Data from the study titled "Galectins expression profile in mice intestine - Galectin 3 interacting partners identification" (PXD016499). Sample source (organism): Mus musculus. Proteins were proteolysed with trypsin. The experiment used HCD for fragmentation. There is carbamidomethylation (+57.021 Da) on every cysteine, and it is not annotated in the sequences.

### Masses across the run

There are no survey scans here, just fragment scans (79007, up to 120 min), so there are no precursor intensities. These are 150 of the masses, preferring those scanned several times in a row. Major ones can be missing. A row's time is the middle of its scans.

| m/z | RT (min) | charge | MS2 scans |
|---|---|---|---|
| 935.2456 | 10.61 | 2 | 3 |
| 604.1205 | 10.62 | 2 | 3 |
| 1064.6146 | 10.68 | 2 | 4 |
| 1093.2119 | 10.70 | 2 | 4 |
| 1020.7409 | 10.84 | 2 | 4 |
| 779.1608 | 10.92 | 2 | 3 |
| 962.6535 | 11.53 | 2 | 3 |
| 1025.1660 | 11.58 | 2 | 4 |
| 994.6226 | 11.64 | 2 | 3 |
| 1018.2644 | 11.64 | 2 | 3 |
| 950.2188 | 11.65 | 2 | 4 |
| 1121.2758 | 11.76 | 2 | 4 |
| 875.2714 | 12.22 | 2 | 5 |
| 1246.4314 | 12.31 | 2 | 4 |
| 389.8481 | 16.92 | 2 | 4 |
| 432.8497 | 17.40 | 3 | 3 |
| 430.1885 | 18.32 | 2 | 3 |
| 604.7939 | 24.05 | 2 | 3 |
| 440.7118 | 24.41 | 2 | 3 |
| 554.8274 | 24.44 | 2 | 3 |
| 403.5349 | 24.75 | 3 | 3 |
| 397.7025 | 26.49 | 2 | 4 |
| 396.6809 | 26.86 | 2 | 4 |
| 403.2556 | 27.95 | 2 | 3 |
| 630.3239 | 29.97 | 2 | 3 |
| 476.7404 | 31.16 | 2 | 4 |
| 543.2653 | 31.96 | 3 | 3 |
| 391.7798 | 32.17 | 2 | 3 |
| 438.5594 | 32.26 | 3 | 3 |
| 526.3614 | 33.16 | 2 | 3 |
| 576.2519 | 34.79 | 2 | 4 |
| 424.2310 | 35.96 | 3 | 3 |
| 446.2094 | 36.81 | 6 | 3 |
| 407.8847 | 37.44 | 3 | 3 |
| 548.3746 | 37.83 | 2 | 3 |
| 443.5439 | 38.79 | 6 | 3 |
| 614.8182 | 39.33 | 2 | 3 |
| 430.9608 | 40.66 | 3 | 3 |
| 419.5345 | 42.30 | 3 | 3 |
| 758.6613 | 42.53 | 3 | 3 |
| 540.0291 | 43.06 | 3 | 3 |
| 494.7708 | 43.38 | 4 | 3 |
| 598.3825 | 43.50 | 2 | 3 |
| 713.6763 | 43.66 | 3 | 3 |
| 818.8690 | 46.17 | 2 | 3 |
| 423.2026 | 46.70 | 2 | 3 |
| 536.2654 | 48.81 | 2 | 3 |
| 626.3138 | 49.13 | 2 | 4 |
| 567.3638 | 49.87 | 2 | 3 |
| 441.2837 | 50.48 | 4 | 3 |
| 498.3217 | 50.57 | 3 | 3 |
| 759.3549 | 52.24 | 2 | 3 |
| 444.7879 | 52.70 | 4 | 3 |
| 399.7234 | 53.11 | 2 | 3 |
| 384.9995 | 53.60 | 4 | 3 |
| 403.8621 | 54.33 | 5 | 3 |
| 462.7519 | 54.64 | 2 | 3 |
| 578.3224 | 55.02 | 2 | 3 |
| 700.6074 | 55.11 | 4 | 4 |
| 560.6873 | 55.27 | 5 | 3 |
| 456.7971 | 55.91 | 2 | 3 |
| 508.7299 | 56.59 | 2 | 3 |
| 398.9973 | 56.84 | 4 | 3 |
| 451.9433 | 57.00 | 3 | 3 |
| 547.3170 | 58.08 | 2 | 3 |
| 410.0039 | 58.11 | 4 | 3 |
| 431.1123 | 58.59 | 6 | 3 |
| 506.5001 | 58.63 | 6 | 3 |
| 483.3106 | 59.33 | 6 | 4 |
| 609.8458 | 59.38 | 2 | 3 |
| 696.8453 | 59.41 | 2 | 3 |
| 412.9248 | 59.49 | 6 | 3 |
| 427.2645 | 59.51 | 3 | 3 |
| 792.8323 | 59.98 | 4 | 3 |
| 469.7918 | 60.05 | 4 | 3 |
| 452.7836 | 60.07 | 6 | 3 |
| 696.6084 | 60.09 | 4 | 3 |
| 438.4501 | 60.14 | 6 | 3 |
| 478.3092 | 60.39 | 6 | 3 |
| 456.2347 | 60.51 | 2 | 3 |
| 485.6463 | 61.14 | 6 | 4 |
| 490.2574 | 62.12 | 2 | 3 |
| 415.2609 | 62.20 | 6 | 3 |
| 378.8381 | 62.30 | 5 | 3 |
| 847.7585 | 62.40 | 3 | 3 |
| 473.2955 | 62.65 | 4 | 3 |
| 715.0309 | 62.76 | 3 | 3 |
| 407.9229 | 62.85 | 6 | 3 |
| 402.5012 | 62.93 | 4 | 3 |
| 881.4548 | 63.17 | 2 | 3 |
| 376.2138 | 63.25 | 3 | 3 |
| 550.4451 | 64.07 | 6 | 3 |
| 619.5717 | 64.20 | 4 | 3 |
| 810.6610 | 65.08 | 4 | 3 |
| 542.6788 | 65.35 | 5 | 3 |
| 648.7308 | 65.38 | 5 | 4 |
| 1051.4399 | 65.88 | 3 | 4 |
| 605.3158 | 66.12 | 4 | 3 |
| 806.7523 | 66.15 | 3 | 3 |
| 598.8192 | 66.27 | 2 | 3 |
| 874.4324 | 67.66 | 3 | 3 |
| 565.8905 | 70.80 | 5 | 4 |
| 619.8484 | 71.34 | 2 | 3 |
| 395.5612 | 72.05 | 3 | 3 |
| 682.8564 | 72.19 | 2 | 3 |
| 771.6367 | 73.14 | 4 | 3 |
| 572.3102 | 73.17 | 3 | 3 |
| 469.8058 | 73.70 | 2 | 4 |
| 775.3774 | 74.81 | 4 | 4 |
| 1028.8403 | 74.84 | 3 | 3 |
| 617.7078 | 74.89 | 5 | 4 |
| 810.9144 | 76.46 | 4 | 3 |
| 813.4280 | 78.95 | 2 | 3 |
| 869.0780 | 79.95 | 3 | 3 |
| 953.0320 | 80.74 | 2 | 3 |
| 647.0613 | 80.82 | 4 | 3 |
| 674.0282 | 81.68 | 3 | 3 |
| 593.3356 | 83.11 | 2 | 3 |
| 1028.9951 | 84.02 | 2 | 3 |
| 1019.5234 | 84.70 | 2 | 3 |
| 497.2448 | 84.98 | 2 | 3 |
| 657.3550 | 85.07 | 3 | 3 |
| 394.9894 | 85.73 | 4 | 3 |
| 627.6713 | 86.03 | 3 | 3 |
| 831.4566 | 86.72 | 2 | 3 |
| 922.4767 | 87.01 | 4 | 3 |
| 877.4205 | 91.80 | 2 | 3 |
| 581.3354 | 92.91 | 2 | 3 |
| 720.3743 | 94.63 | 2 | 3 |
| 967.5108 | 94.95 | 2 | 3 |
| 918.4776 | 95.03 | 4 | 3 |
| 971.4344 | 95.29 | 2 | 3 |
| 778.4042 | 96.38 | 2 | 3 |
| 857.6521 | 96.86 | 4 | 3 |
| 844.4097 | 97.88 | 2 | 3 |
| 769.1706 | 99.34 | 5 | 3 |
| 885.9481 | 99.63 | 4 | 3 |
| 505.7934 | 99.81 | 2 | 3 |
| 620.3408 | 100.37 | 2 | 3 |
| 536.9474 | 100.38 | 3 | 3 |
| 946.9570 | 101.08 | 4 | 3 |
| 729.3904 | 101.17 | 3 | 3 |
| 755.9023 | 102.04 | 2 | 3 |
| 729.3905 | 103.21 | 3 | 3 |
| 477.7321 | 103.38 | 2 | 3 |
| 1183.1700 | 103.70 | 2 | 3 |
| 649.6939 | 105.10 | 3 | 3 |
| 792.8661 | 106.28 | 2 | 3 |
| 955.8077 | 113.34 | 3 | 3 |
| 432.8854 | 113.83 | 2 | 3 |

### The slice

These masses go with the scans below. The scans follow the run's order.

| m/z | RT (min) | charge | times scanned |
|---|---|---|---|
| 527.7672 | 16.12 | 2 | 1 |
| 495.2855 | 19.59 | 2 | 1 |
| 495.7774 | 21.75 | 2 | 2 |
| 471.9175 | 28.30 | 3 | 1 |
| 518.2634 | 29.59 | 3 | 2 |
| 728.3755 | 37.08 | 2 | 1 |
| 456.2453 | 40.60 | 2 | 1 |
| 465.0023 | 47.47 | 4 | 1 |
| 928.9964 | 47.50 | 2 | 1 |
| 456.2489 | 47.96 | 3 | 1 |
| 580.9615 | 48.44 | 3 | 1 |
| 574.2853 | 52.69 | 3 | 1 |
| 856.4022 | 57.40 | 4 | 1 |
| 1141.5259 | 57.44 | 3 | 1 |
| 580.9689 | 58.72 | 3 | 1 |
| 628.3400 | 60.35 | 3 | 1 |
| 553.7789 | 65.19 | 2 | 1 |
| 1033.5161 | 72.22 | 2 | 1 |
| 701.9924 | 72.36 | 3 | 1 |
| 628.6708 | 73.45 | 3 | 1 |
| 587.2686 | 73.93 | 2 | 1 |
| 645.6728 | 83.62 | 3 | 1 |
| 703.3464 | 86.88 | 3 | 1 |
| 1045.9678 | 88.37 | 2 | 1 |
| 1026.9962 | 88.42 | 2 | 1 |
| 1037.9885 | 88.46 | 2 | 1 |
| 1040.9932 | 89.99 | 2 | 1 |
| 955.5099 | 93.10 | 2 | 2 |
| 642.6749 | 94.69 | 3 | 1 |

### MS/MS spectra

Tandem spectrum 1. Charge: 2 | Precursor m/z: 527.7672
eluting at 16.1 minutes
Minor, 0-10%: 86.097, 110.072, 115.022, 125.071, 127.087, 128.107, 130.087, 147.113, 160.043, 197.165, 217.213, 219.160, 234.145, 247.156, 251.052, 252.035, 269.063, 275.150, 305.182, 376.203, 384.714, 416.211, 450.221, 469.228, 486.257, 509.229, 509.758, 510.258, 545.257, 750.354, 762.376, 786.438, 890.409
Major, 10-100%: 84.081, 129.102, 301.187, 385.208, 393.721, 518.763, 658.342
Rank 1: [Acetyl]-LHERGDASK
Assignment confidence: 0.75
Other candidates: none of these - 0.25
Explained peaks: 84.081 Imm-K-NH3, 86.097 Imm-L/I, 110.072 Imm-H, 128.107 a1+, 129.102 y1-H2O+, 130.087 y1-NH3+, 147.113 y1+, 234.145 y2+, 275.150 b2-H2O+, 305.182 y3+, 450.221 y8++, 518.763 precursor-H2O++, 750.354 b6+, 762.376 y7+, 890.409 b8-H2O+

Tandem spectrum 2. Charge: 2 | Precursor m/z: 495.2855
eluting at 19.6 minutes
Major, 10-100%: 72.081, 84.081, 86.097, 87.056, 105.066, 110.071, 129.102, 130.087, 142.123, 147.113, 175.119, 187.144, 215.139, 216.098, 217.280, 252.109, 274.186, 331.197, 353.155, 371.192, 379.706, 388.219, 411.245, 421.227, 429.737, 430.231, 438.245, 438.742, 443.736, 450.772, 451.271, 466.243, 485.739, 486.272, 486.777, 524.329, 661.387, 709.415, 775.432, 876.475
Rank 1: ITNHIHVR
Assignment confidence: 0.99
Other candidates: n/a
Explained peaks: 72.081 Imm-V, 86.097 Imm-L/I, 87.056 Imm-N, 110.071 Imm-H, 175.119 y1+, 187.144 a2+, 215.139 b2+, 216.098 internal-TN, 252.109 internal-NH, 274.186 y2+, 331.197 y5++, 353.155 internal-TNH, 379.706 y6-NH3++, 388.219 y6++, 411.245 y3+, 429.737 y7-H2O++, 430.231 y7-NH3++, 438.245 a4+, 438.742 y7++, 466.243 b4+, 524.329 y4+, 661.387 y5+, 775.432 y6+, 876.475 y7+

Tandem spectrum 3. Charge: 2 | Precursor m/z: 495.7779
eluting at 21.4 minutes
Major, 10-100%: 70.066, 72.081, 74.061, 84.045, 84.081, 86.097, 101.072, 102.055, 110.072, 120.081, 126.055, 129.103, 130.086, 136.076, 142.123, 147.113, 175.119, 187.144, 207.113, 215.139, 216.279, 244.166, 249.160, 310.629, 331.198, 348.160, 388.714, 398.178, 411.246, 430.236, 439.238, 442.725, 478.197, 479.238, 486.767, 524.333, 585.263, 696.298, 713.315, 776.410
Compared with scan 2, the neutral mass is about 0.98 Da heavier. The peaks in common include scan 2's b2+, y1+, y3+, y4+ and y5++. Moved by the same mass, divided by the ion's charge: that scan's y6+ to 776.410, y6++ to 388.714, y7++ to 439.238.
Rank 1: ITN[Deamidated]HIHVR
Assignment confidence: 0.99
Other candidates: n/a
Explained peaks: 72.081 Imm-V, 74.061 Imm-T, 86.097 Imm-L/I, 110.072 Imm-H, 175.119 y1+, 187.144 a2+, 215.139 b2+, 331.198 y5++, 388.714 y6++, 411.246 y3+, 430.236 y7-H2O++, 439.238 y7++, 486.767 precursor-H2O++, 524.333 y4+, 776.410 y6+

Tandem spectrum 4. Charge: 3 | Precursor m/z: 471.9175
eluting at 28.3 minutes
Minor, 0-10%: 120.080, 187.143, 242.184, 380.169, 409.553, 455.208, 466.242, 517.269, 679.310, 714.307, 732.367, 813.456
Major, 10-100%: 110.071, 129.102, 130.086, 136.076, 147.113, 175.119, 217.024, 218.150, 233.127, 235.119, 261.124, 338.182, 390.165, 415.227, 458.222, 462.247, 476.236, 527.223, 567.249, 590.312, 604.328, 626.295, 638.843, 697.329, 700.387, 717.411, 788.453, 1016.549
Rank 1: HPYEVAIKEEAK
Assignment confidence: 0.99
Other candidates: n/a
Explained peaks: 110.071 Imm-H, 129.102 y1-H2O+, 130.086 y1-NH3+, 136.076 Imm-Y, 147.113 y1+, 218.150 y2+, 233.127 internal-PY-CO, 235.119 b2+, 242.184 internal-IK, 261.124 internal-PY, 380.169 b3-H2O+, 390.165 internal-PYE, 458.222 y4-H2O+, 466.242 precursor-NH3+++, 476.236 y4+, 527.223 b4+, 590.312 y10++, 604.328 y5+, 626.295 b5+, 638.843 y11++, 679.310 b6-H2O+, 697.329 b6+, 700.387 y6-NH3+, 717.411 y6+, 788.453 y7+, 1016.549 y9+

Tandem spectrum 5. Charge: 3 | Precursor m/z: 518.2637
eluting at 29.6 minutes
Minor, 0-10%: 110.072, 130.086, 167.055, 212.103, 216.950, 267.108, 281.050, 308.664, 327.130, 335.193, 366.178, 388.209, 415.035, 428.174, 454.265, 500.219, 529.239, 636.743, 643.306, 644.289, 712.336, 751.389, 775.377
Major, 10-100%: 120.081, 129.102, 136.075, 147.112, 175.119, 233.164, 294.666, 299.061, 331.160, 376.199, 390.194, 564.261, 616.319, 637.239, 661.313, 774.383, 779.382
Rank 1: LHHEVYLPNDTSK
Assignment confidence: 0.99
Other candidates: n/a
Explained peaks: 110.072 Imm-H, 129.102 y1-H2O+, 130.086 y1-NH3+, 136.075 Imm-Y, 147.112 y1+, 212.103 internal-PN, 267.108 internal-HE, 308.664 b5++, 327.130 internal-PND, 331.160 y6++, 335.193 y3+, 366.178 internal-HEV, 388.209 b3+, 390.194 b6++, 428.174 internal-PNDT, 529.239 internal-HEVY, 564.261 y5+, 616.319 b5+, 643.306 y6-H2O+, 644.289 y6-NH3+, 661.313 y6+, 751.389 a6+, 779.382 b6+

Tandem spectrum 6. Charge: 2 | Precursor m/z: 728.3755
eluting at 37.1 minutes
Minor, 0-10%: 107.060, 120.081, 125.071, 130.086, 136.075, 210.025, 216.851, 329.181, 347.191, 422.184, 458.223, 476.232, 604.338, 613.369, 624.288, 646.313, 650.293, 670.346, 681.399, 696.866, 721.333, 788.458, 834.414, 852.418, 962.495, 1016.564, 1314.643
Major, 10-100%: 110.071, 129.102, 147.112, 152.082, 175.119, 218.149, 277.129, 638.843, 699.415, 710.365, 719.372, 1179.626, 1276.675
Against scan 4, the neutral mass is about 42.01 Da heavier. Shared peaks include that scan's y1+, y2+, y4+, y5+, y7+, y9+ and y11++. Moved by the same mass: scan 4's b2+ to 277.129.
Rank 1: [Acetyl]-HPYEVAIKEEAK
Assignment confidence: 0.80
Other candidates: none of these - 0.20
Explained peaks: 110.071 Imm-H, 129.102 y1-H2O+, 130.086 y1-NH3+, 136.075 Imm-Y, 147.112 y1+, 152.082 a1+, 218.149 y2+, 277.129 b2+, 329.181 y3-H2O+, 347.191 y3+, 422.184 b3-H2O+, 458.223 y4-H2O+, 476.232 y4+, 604.338 y5+, 638.843 y11++, 646.313 b11-H2O++, 650.293 b5-H2O+, 719.372 precursor-H2O++, 721.333 b6-H2O+, 788.458 y7+, 834.414 b7-H2O+, 852.418 b7+, 962.495 b8-H2O+, 1016.564 y9+, 1179.626 y10+, 1276.675 y11+

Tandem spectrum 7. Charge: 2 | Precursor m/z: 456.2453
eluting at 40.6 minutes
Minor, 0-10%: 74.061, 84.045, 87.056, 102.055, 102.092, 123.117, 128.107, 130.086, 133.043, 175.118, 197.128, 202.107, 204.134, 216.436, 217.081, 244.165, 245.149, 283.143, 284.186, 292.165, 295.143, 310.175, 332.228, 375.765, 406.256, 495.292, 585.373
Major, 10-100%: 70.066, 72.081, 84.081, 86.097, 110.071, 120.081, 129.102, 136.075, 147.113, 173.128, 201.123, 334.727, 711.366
Rank 1: SLSEYKGK
Assignment confidence: 0.99
Other candidates: n/a
Explained peaks: 84.045 Imm-E-H2O, 84.081 Imm-K-NH3, 86.097 Imm-L/I, 102.055 Imm-E, 129.102 y1-H2O+, 130.086 y1-NH3+, 136.075 Imm-Y, 147.113 y1+, 173.128 a2+, 201.123 b2+, 204.134 y2+, 217.081 internal-SE, 292.165 internal-YK, 332.228 y3+, 495.292 y4+, 711.366 y6+

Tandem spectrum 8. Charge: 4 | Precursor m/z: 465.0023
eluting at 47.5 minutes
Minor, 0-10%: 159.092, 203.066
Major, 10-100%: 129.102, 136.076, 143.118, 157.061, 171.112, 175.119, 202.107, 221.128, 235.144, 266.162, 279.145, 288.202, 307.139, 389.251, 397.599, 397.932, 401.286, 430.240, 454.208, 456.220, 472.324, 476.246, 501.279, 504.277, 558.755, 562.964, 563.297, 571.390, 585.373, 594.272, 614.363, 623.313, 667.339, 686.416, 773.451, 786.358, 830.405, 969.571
Rank 1: VASDSYHKPVSDVALLR
Assignment confidence: 0.99
Other candidates: n/a
Explained peaks: 136.076 Imm-Y, 143.118 a2+, 171.112 b2+, 175.119 y1+, 288.202 y2+, 401.286 y3+, 472.324 y4+, 562.964 y15+++, 563.297 y15+++ 13C, 571.390 y5+, 686.416 y6+, 773.451 y7+, 969.571 y9+

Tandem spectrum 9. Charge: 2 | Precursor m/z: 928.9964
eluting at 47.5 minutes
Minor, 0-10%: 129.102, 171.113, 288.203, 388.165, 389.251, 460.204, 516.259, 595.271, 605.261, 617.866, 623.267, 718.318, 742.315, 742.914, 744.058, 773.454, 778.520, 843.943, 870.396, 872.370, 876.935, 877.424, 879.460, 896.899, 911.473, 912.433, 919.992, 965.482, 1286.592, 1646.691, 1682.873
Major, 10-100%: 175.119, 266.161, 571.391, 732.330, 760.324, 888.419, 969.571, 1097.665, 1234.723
The same neutral mass as scan 8, in a different charge state and at about the same time. Shared peaks include that scan's b2+, y1+, y2+, y5+, y7+ and y9+.
Rank 1: VASDSYHKPVSDVALLR
Assignment confidence: 0.99
Other candidates: n/a
Explained peaks: 171.113 b2+, 175.119 y1+, 266.161 internal-HK, 288.203 y2+, 460.204 b5+, 516.259 internal-SYHK, 571.391 y5+, 595.271 a6+, 605.261 b6-H2O+, 617.866 y11++, 623.267 b6+, 732.330 a7+, 742.315 b7-H2O+, 742.914 y13++, 760.324 b7+, 773.454 y7+, 843.943 y15++, 879.460 y16++, 888.419 b8+, 919.992 precursor-H2O++, 969.571 y9+, 1097.665 y10+, 1234.723 y11+, 1286.592 b12+, 1682.873 b16+

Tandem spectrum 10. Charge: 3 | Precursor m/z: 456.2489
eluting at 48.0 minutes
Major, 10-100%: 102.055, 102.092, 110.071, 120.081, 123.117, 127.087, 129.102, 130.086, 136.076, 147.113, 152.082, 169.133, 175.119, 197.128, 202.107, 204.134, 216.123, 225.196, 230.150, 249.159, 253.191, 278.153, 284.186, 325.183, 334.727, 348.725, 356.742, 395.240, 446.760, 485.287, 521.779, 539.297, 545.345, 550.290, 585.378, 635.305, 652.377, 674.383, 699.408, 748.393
Rank 1: [Delta:H(2)C(2)]-LGAGPDGVEEIKR
Assignment confidence: 0.85
Other candidates: none of these - 0.15
Explained peaks: 102.055 Imm-E, 169.133 a2+, 175.119 y1+, 197.128 b2+, 325.183 b4+, 521.779 y9++, 545.345 y4+, 550.290 y10++, 674.383 y5+

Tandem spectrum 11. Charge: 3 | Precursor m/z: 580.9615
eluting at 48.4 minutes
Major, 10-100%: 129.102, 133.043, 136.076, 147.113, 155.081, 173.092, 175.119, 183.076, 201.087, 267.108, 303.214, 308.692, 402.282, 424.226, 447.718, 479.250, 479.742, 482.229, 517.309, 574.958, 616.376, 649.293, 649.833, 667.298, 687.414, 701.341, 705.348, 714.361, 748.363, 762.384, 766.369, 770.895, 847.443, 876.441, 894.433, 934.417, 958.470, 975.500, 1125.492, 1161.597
Rank 1: [Acetyl]-SALEHSVQCAVDVKR
Assignment confidence: 0.90
Other candidates: n/a
Explained peaks: 133.043 Imm-C(cam), 173.092 a2+, 175.119 y1+, 183.076 b2-H2O+, 201.087 b2+, 267.108 internal-EH, 303.214 y2+, 308.692 y5++, 402.282 y3+, 424.226 y7++, 447.718 b8++, 479.250 y8-H2O++, 479.742 y8-NH3++, 517.309 y4+, 574.958 precursor-H2O+++, 616.376 y5+, 649.293 b6-H2O+, 649.833 y11++, 667.298 b6+, 687.414 y6+, 705.348 y12-H2O++, 714.361 y12++, 748.363 b7-H2O+, 762.384 y13-NH3++, 766.369 b7+, 770.895 y13++, 847.443 y7+, 894.433 b8+, 958.470 y8-NH3+, 975.500 y8+, 1125.492 b10+, 1161.597 y10+

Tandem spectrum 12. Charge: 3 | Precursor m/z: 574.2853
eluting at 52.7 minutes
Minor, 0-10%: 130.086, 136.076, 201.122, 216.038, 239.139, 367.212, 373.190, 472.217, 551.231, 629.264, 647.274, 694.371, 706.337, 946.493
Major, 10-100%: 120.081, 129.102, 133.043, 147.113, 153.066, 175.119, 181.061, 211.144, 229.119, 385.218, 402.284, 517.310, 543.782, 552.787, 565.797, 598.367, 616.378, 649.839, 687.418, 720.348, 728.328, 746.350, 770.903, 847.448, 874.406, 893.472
Rank 1: unassigned

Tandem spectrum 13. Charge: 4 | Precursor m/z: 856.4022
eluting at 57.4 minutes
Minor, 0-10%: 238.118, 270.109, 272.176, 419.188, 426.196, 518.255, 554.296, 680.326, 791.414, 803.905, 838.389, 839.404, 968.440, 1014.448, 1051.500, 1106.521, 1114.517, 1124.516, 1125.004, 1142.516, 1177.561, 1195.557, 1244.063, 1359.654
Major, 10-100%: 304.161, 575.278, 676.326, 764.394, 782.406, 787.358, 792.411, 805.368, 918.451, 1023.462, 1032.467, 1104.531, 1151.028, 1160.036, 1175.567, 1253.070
Rank 1: EVKPGAAEPGDSGPASSSHSSQPSAWIETGVDER
Assignment confidence: 0.90
Other candidates: n/a
Explained peaks: 270.109 internal-PGD, 304.161 y2+, 419.188 y3+, 426.196 internal-PGAAE, 518.255 y4+, 575.278 y5+, 676.326 y6+, 680.326 y12++, 764.394 b8-H2O+, 782.406 b8+, 787.358 y7-H2O+, 805.368 y7+, 918.451 y8+, 968.440 b21++, 1023.462 b22-H2O++, 1032.467 b22++, 1051.500 b11+, 1104.531 y9+, 1114.517 y21++, 1124.516 b24++, 1151.028 b25-H2O++, 1160.036 b25++, 1175.567 y10+, 1195.557 b13+, 1244.063 y24++, 1253.070 b26++, 1359.654 y12+

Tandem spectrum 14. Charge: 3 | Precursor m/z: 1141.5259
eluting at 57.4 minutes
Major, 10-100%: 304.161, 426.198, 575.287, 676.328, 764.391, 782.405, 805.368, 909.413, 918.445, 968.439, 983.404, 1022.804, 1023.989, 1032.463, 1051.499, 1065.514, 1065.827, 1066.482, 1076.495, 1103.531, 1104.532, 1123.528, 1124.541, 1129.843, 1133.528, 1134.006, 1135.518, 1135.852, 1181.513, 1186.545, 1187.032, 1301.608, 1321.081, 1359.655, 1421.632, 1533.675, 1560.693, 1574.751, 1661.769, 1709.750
Same neutral mass as scan 13, at another charge and at about the same time. Shared peaks include that scan's b22++, y2+, y5+, y6+, y7+, y8+, y9+ and y12+.
Rank 1: EVKPGAAEPGDSGPASSSHSSQPSAWIETGVDER
Assignment confidence: 0.90
Other candidates: n/a
Explained peaks: 304.161 y2+, 426.198 internal-PGAAE, 575.287 y5+, 676.328 y6+, 764.391 b8-H2O+, 782.405 b8+, 805.368 y7+, 918.445 y8+, 968.439 b21++, 1032.463 b22++, 1051.499 b11+, 1104.532 y9+, 1134.006 y22-H2O++, 1135.518 precursor-H2O+++, 1135.852 precursor-NH3+++, 1186.545 y23++, 1321.081 y26++, 1359.655 y12+, 1533.675 y31++, 1574.751 y14+, 1661.769 y15+

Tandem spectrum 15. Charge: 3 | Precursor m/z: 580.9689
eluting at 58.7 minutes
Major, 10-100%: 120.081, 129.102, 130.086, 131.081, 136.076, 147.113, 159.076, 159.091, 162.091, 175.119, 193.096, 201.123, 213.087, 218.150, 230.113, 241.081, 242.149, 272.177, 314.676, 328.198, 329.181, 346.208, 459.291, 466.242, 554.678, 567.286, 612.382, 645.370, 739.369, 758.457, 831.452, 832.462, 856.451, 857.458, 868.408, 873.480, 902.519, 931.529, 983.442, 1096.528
Rank 1: GTAVHTTAEDLWIQAK
Assignment confidence: 0.99
Other candidates: n/a
Explained peaks: 129.102 y1-H2O+, 130.086 y1-NH3+, 131.081 a2+, 147.113 y1+, 159.076 b2+, 159.091 Imm-W, 201.123 y2-NH3+, 218.150 y2+, 230.113 b3+, 242.149 internal-IQ, 314.676 y5-NH3++, 328.198 y3-H2O+, 329.181 b4+, 346.208 y3+, 459.291 y4+, 466.242 b5+, 567.286 b6+, 645.370 y5+, 739.369 b8+, 758.457 y6+, 856.451 y7-NH3+, 868.408 b9+, 873.480 y7+, 983.442 b10+, 1096.528 b11+

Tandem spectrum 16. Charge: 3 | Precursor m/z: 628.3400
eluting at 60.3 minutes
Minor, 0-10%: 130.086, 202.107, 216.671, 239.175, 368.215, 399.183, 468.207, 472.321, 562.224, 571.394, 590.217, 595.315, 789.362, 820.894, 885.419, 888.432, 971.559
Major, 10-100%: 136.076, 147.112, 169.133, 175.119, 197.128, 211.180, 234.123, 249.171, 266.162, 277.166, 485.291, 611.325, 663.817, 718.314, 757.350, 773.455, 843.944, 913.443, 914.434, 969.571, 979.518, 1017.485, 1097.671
Against scan 8, the neutral mass is about 26.02 Da heavier. Recurring here: that scan's y1+, y4+, y5+, y7+ and y9+. Moved by the same mass: scan 8's b2+ to 197.128.
Rank 1: [Delta:H(2)C(2)]-VASDSYHKPVSDVALLR
Assignment confidence: 0.75
Other candidates: none of these - 0.25
Explained peaks: 136.076 Imm-Y, 169.133 a2+, 175.119 y1+, 197.128 b2+, 266.162 internal-HK, 399.183 b4+, 468.207 b5-H2O+, 472.321 y4+, 485.291 y9++, 571.394 y5+, 773.455 y7+, 843.944 y15++, 914.434 b8+, 969.571 y9+, 1097.671 y10+

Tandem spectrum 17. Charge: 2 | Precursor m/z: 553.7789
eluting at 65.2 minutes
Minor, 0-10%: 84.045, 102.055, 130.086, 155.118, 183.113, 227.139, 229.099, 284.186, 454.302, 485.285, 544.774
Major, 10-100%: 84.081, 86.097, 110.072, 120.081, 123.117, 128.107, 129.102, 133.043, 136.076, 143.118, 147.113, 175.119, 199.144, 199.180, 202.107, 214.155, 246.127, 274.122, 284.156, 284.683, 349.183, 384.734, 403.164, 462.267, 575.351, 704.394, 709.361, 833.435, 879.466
Rank 1: CLEELLSSR
Assignment confidence: 0.99
Other candidates: n/a
Explained peaks: 84.045 Imm-E-H2O, 86.097 Imm-L/I, 102.055 Imm-E, 133.043 a1+, 175.119 y1+, 246.127 a2+, 274.122 b2+, 349.183 y3+, 403.164 b3+, 462.267 y4+, 544.774 precursor-H2O++, 575.351 y5+, 704.394 y6+, 833.435 y7+

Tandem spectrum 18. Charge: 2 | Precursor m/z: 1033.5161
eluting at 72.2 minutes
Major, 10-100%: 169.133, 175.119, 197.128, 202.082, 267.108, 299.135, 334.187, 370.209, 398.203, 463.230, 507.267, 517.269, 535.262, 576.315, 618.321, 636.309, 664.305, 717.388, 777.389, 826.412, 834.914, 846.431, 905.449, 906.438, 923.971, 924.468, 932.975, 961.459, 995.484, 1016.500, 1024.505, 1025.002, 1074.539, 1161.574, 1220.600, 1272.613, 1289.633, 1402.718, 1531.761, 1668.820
Rank 1: SNPVHEIQSLDEVTNLDR
Assignment confidence: 0.99
Other candidates: n/a
Explained peaks: 169.133 internal-PV-CO, 175.119 y1+, 197.128 internal-PV, 202.082 b2+, 267.108 internal-HE, 299.135 b3+, 334.187 internal-PVH, 370.209 a4+, 398.203 b4+, 463.230 internal-PVHE, 507.267 a5+, 517.269 y4+, 535.262 b5+, 576.315 internal-PVHEI, 618.321 y5+, 636.309 y11-H2O++, 664.305 b6+, 717.388 y6+, 777.389 b7+, 834.914 y14++, 846.431 y7+, 905.449 b8+, 923.971 y16-H2O++, 924.468 y16-NH3++, 932.975 y16++, 961.459 y8+, 1024.505 precursor-H2O++, 1025.002 precursor-NH3++, 1074.539 y9+, 1161.574 y10+, 1220.600 b11+, 1272.613 y11-NH3+, 1289.633 y11+, 1402.718 y12+, 1531.761 y13+, 1668.820 y14+

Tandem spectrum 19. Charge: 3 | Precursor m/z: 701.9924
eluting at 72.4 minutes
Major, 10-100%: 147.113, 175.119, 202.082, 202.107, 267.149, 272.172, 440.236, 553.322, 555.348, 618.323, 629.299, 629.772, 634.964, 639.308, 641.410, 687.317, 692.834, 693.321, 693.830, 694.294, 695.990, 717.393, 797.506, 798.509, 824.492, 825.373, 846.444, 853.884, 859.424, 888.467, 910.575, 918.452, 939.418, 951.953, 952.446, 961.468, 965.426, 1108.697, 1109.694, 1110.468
Rank 1: SNPVHEIQSLDEVTNLDR plus a calcium ion in place of two protons (+37.947 Da), site not determined
Assignment confidence: 0.40
Other candidates: none of these - 0.60
Explained peaks: 175.119 y1+, 202.082 b2+, 618.323 y5+, 629.772 b11++, 634.964 y16+++, 694.294 b12++, 695.990 precursor-H2O+++, 717.393 y6+, 846.444 y7+, 853.884 y14++, 951.953 y16++, 952.446 y16++ 13C, 961.468 y8+, 965.426 b17++

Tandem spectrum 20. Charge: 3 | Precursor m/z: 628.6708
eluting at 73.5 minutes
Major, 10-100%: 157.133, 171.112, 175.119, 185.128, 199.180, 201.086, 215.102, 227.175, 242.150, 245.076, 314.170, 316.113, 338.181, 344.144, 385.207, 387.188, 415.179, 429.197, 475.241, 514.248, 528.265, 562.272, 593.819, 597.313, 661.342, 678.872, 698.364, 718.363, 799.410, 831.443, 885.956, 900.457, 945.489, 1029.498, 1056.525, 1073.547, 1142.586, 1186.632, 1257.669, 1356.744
Rank 1: IAEDVVALQNLGVSHYR
Assignment confidence: 0.99
Other candidates: n/a
Explained peaks: 157.133 a2+, 171.112 internal-VA, 175.119 y1+, 185.128 b2+, 201.086 internal-AE, 215.102 internal-DV, 242.150 internal-LQ, 245.076 internal-ED, 314.170 b3+, 316.113 internal-AED, 338.181 y2+, 344.144 internal-EDV, 385.207 internal-DVVA, 415.179 internal-AEDV, 429.197 b4+, 475.241 y3+, 528.265 b5+, 562.272 y4+, 593.819 y10++, 661.342 y5+, 678.872 y12++, 698.364 b7+, 718.363 y6+, 831.443 y7+, 885.956 y16++, 945.489 y8+, 1056.525 y9-NH3+, 1073.547 y9+, 1186.632 y10+, 1257.669 y11+, 1356.744 y12+

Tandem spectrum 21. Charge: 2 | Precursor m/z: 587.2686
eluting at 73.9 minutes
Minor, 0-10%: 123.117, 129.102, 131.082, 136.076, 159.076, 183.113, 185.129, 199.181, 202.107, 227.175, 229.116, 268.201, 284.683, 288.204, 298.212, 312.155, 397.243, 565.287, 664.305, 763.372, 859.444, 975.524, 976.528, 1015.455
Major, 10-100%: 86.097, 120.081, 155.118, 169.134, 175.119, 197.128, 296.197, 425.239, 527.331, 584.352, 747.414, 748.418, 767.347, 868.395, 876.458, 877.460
Rank 1: SAFTSDGWFR
Assignment confidence: 0.90
Other candidates: n/a
Explained peaks: 120.081 Imm-F, 131.082 a2+, 159.076 b2+, 175.119 y1+, 565.287 y4+, 767.347 y6+, 868.395 y7+, 1015.455 y8+

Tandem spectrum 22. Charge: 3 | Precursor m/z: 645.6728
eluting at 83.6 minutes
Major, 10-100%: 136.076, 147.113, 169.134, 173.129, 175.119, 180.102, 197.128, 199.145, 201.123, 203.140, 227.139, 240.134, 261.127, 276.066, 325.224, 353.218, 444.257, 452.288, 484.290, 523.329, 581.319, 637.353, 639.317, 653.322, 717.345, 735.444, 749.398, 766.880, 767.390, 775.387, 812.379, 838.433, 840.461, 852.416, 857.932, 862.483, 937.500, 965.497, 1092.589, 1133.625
Rank 1: IM[Oxidation]EFIKENHFQVLSLA
Assignment confidence: 0.90
Other candidates: n/a
Explained peaks: 197.128 b2-CH4SO+, 203.140 y2+, 261.127 b2+, 653.322 b10++, 717.345 b11++, 766.880 b12++, 857.932 b14-H2O++

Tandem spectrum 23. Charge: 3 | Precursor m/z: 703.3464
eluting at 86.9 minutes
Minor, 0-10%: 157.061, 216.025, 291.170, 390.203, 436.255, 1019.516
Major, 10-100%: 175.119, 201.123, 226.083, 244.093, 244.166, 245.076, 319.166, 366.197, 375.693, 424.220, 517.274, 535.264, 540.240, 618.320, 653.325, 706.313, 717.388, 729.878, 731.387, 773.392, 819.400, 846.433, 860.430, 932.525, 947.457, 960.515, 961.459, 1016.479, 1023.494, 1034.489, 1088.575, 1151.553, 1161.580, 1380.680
Compared with scan 18, this peptide measures about 42.00 Da heavier. Shared peaks include that scan's y1+, y4+, y5+, y6+, y7+, y8+ and y10+. Moved by the same mass: that scan's b6+ to 706.313, b7+ to 819.400, b8+ to 947.457.
Rank 1: [Acetyl]-SNPVHEIQSLDEVTNLDR
Assignment confidence: 0.80
Other candidates: none of these - 0.20
Explained peaks: 175.119 y1+, 226.083 b2-H2O+, 244.093 b2+, 517.274 y4+, 618.320 y5+, 706.313 b6+, 717.388 y6+, 819.400 b7+, 846.433 y7+, 947.457 b8+, 961.459 y8+, 1016.479 b9-H2O+, 1034.489 b9+, 1161.580 y10+

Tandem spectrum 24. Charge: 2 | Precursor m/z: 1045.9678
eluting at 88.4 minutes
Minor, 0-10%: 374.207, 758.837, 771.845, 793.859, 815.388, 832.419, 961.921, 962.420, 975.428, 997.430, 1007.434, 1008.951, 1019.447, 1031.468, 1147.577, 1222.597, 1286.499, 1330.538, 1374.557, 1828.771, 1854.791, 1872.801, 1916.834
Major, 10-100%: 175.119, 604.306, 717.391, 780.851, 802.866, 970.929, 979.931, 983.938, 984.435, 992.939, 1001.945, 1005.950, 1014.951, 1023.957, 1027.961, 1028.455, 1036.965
Rank 1: GTGGVDTAATGSVFDISNLDR + a calcium ion in place of two protons (+37.947 Da) (site open)
Assignment confidence: 0.40
Other candidates: none of these - 0.60
Explained peaks: 175.119 y1+, 604.306 y5+, 717.391 y6+, 815.388 y7-NH3+, 832.419 y7+, 1008.951 y20-NH3++, 1036.965 precursor-H2O++, 1147.577 y10-H2O+, 1222.597 y11+, 1374.557 b15+, 1916.834 b20+

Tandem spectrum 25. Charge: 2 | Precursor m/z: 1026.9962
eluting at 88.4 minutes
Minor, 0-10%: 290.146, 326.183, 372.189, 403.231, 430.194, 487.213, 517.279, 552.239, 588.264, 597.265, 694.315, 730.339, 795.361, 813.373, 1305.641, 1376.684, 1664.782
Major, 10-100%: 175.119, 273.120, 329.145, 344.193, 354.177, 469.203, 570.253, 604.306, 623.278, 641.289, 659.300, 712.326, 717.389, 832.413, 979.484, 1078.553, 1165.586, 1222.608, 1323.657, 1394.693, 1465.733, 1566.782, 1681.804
Rank 1: GTGGVDTAATGSVFDISNLDR
Assignment confidence: 0.99
Other candidates: n/a
Explained peaks: 175.119 y1+, 273.120 b4+, 290.146 y2+, 329.145 internal-GGVD, 344.193 a5+, 354.177 b5-H2O+, 372.189 b5+, 403.231 y3+, 430.194 internal-DISN, 469.203 b6-H2O+, 487.213 b6+, 517.279 y4+, 570.253 b7-H2O+, 588.264 b7+, 604.306 y5+, 641.289 b8-H2O+, 659.300 b8+, 712.326 b9-H2O+, 717.389 y6+, 730.339 b9+, 813.373 b10-H2O+, 832.413 y7+, 979.484 y8+, 1078.553 y9+, 1165.586 y10+, 1222.608 y11+, 1305.641 y12-H2O+, 1323.657 y12+, 1376.684 y13-H2O+, 1394.693 y13+, 1465.733 y14+, 1566.782 y15+, 1664.782 y16-NH3+, 1681.804 y16+

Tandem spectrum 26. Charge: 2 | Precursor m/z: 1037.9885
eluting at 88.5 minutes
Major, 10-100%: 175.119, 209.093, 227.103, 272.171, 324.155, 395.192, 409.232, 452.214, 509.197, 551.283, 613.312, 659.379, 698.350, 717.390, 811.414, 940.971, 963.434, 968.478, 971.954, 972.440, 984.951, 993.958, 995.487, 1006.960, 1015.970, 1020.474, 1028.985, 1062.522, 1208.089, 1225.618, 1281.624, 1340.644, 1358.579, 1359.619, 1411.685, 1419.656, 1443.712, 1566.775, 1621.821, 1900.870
Rank 1: GTGGVDTAATGSVFDISNLDR, carrying a sodium ion in place of a proton (+21.982 Da) at an undetermined site
Assignment confidence: 0.25
Other candidates: none of these - 0.75
Explained peaks: 175.119 y1+, 509.197 b6+, 717.390 y6+, 1028.985 precursor-H2O++, 1358.579 b15+, 1566.775 y15+

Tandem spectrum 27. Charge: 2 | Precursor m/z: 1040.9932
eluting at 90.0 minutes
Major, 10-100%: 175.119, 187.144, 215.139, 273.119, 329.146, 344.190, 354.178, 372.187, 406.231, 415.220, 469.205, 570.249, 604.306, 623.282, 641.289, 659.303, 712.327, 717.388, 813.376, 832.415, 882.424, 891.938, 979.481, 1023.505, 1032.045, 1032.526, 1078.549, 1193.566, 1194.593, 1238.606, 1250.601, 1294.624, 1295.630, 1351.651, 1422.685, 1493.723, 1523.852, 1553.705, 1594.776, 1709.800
Against scan 25, this peptide measures about 27.99 Da heavier. The peaks in common include scan 25's b5+, b8+, y1+, y5+, y6+, y7+, y8+ and y9+. Shifted by that mass: scan 25's y11+ to 1250.601, y12+ to 1351.651, y13+ to 1422.685, y14+ to 1493.723, y15+ to 1594.776.
Rank 1: GTGGVDTAATGS[Formyl]VFDISNLDR
Assignment confidence: 0.90
Other candidates: n/a
Explained peaks: 175.119 y1+, 273.119 b4+, 329.146 internal-GGVD, 344.190 a5+, 354.178 b5-H2O+, 372.187 b5+, 469.205 b6-H2O+, 570.249 b7-H2O+, 604.306 y5+, 641.289 b8-H2O+, 659.303 b8+, 712.327 b9-H2O+, 717.388 y6+, 813.376 b10-H2O+, 832.415 y7+, 979.481 y8+, 1078.549 y9+, 1250.601 y11+, 1351.651 y12+, 1422.685 y13+, 1493.723 y14+, 1594.776 y15+, 1709.800 y16+

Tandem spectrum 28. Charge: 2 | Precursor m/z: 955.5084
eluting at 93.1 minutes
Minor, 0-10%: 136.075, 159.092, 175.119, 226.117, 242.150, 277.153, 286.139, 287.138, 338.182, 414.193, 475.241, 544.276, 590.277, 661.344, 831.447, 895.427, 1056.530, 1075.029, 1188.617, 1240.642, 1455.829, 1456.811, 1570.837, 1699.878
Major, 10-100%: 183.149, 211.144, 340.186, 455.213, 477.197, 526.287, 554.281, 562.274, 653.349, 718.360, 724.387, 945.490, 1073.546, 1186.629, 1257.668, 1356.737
Against scan 20, this peptide measures about 26.01 Da heavier. Shared peaks include that scan's y5+, y6+, y7+, y8+, y9+, y10+, y11+ and y12+. Shifted by that mass: scan 20's b2+ to 211.144, b3+ to 340.186, b4+ to 455.213, b5+ to 554.281, b7+ to 724.387.
Rank 1: [Delta:H(2)C(2)]-IAEDVVALQNLGVSHYR
Assignment confidence: 0.90
Other candidates: n/a
Explained peaks: 136.075 Imm-Y, 175.119 y1+, 183.149 a2+, 211.144 b2+, 242.150 internal-LQ, 338.182 y2+, 340.186 b3+, 455.213 b4+, 475.241 y3+, 526.287 a5+, 554.281 b5+, 562.274 y4+, 653.349 b6+, 661.344 y5+, 718.360 y6+, 724.387 b7+, 831.447 y7+, 945.490 y8+, 1056.530 y9-NH3+, 1073.546 y9+, 1186.629 y10+, 1240.642 y11-NH3+, 1257.668 y11+, 1356.737 y12+, 1570.837 y14+, 1699.878 y15+

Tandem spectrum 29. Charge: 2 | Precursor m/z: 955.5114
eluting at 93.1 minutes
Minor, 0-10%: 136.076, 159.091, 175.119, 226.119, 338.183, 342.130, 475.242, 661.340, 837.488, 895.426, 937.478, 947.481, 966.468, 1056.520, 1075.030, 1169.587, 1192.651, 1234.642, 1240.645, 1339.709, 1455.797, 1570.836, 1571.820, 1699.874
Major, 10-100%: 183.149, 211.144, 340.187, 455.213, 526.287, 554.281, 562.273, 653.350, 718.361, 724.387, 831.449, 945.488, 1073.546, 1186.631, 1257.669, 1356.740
Same precursor as scan 28 and at about the same time. The peaks in common include that scan's y7+, y8+, y9+, y10+, y11+, y12+, y14+ and y15+.
Rank 1: [Delta:H(2)C(2)]-IAEDVVALQNLGVSHYR
Assignment confidence: 0.90
Other candidates: n/a
Explained peaks: 136.076 Imm-Y, 175.119 y1+, 183.149 a2+, 211.144 b2+, 338.183 y2+, 340.187 b3+, 455.213 b4+, 475.242 y3+, 526.287 a5+, 554.281 b5+, 562.273 y4+, 653.350 b6+, 661.340 y5+, 718.361 y6+, 724.387 b7+, 831.449 y7+, 945.488 y8+, 1056.520 y9-NH3+, 1073.546 y9+, 1186.631 y10+, 1192.651 b11+, 1240.645 y11-NH3+, 1257.669 y11+, 1339.709 y12-NH3+, 1356.740 y12+, 1455.797 y13+, 1570.836 y14+, 1699.874 y15+

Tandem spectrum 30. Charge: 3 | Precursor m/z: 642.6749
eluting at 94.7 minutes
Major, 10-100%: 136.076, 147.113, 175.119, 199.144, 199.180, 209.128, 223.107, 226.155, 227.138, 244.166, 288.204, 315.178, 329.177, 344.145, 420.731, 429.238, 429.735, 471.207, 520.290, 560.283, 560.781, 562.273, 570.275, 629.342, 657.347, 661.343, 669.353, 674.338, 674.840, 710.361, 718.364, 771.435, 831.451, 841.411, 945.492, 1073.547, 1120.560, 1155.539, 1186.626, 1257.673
Compared with scan 20, the neutral mass is about 42.01 Da heavier. Shared peaks include scan 20's y4+, y5+, y6+, y7+, y8+, y9+, y10+ and y11+. Shifted by that mass: scan 20's b2+ to 227.138, b4+ to 471.207, b5+ to 570.275.
Rank 1: [Acetyl]-IAEDVVALQNLGVSHYR
Assignment confidence: 0.85
Other candidates: none of these - 0.15
Explained peaks: 136.076 Imm-Y, 175.119 y1+, 199.144 a2+, 209.128 b2-H2O+, 227.138 b2+, 344.145 internal-EDV, 471.207 b4+, 562.273 y4+, 570.275 b5+, 629.342 y11++, 661.343 y5+, 669.353 b6+, 718.364 y6+, 831.451 y7+, 945.492 y8+, 1073.547 y9+, 1186.626 y10+, 1257.673 y11+

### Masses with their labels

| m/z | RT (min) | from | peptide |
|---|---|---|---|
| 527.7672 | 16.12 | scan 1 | [Acetyl]-LHERGDASK (uncertain) |
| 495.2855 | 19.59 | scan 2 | ITNHIHVR |
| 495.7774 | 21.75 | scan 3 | ITN[Deamidated]HIHVR |
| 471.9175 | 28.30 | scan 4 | HPYEVAIKEEAK |
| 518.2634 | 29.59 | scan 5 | LHHEVYLPNDTSK |
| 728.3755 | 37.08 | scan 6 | [Acetyl]-HPYEVAIKEEAK (uncertain) |
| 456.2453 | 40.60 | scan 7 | SLSEYKGK |
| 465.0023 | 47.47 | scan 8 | VASDSYHKPVSDVALLR |
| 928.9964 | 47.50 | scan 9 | VASDSYHKPVSDVALLR |
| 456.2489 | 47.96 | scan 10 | [Delta:H(2)C(2)]-LGAGPDGVEEIKR |
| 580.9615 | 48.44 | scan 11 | [Acetyl]-SALEHSVQCAVDVKR |
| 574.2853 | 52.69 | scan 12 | not assigned |
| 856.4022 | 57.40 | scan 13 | EVKPGAAEPGDSGPASSSHSSQPSAWIETGVDER |
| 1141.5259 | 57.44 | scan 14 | EVKPGAAEPGDSGPASSSHSSQPSAWIETGVDER |
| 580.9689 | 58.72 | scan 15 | GTAVHTTAEDLWIQAK |
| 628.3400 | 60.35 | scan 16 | [Delta:H(2)C(2)]-VASDSYHKPVSDVALLR (uncertain) |
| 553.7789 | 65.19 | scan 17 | CLEELLSSR |
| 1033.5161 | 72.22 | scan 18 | SNPVHEIQSLDEVTNLDR |
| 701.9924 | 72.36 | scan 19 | SNPVHEIQSLDEVTNLDR + a calcium ion in place of two protons (+37.947 Da) (site open) (only a guess) |
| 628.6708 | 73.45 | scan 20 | IAEDVVALQNLGVSHYR |
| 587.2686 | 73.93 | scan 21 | SAFTSDGWFR |
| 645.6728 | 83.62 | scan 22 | IM[Oxidation]EFIKENHFQVLSLA |
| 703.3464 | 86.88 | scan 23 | [Acetyl]-SNPVHEIQSLDEVTNLDR (uncertain) |
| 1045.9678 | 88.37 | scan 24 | GTGGVDTAATGSVFDISNLDR with a calcium ion in place of two protons (+37.947 Da) (unlocalised) (only a guess) |
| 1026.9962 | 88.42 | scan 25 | GTGGVDTAATGSVFDISNLDR |
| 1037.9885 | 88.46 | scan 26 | GTGGVDTAATGSVFDISNLDR and a sodium ion in place of a proton (+21.982 Da), position not fixed by the fragments (only a guess) |
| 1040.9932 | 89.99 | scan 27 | GTGGVDTAATGS[Formyl]VFDISNLDR |
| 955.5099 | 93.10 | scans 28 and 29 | [Delta:H(2)C(2)]-IAEDVVALQNLGVSHYR |
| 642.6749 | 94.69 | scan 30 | [Acetyl]-IAEDVVALQNLGVSHYR |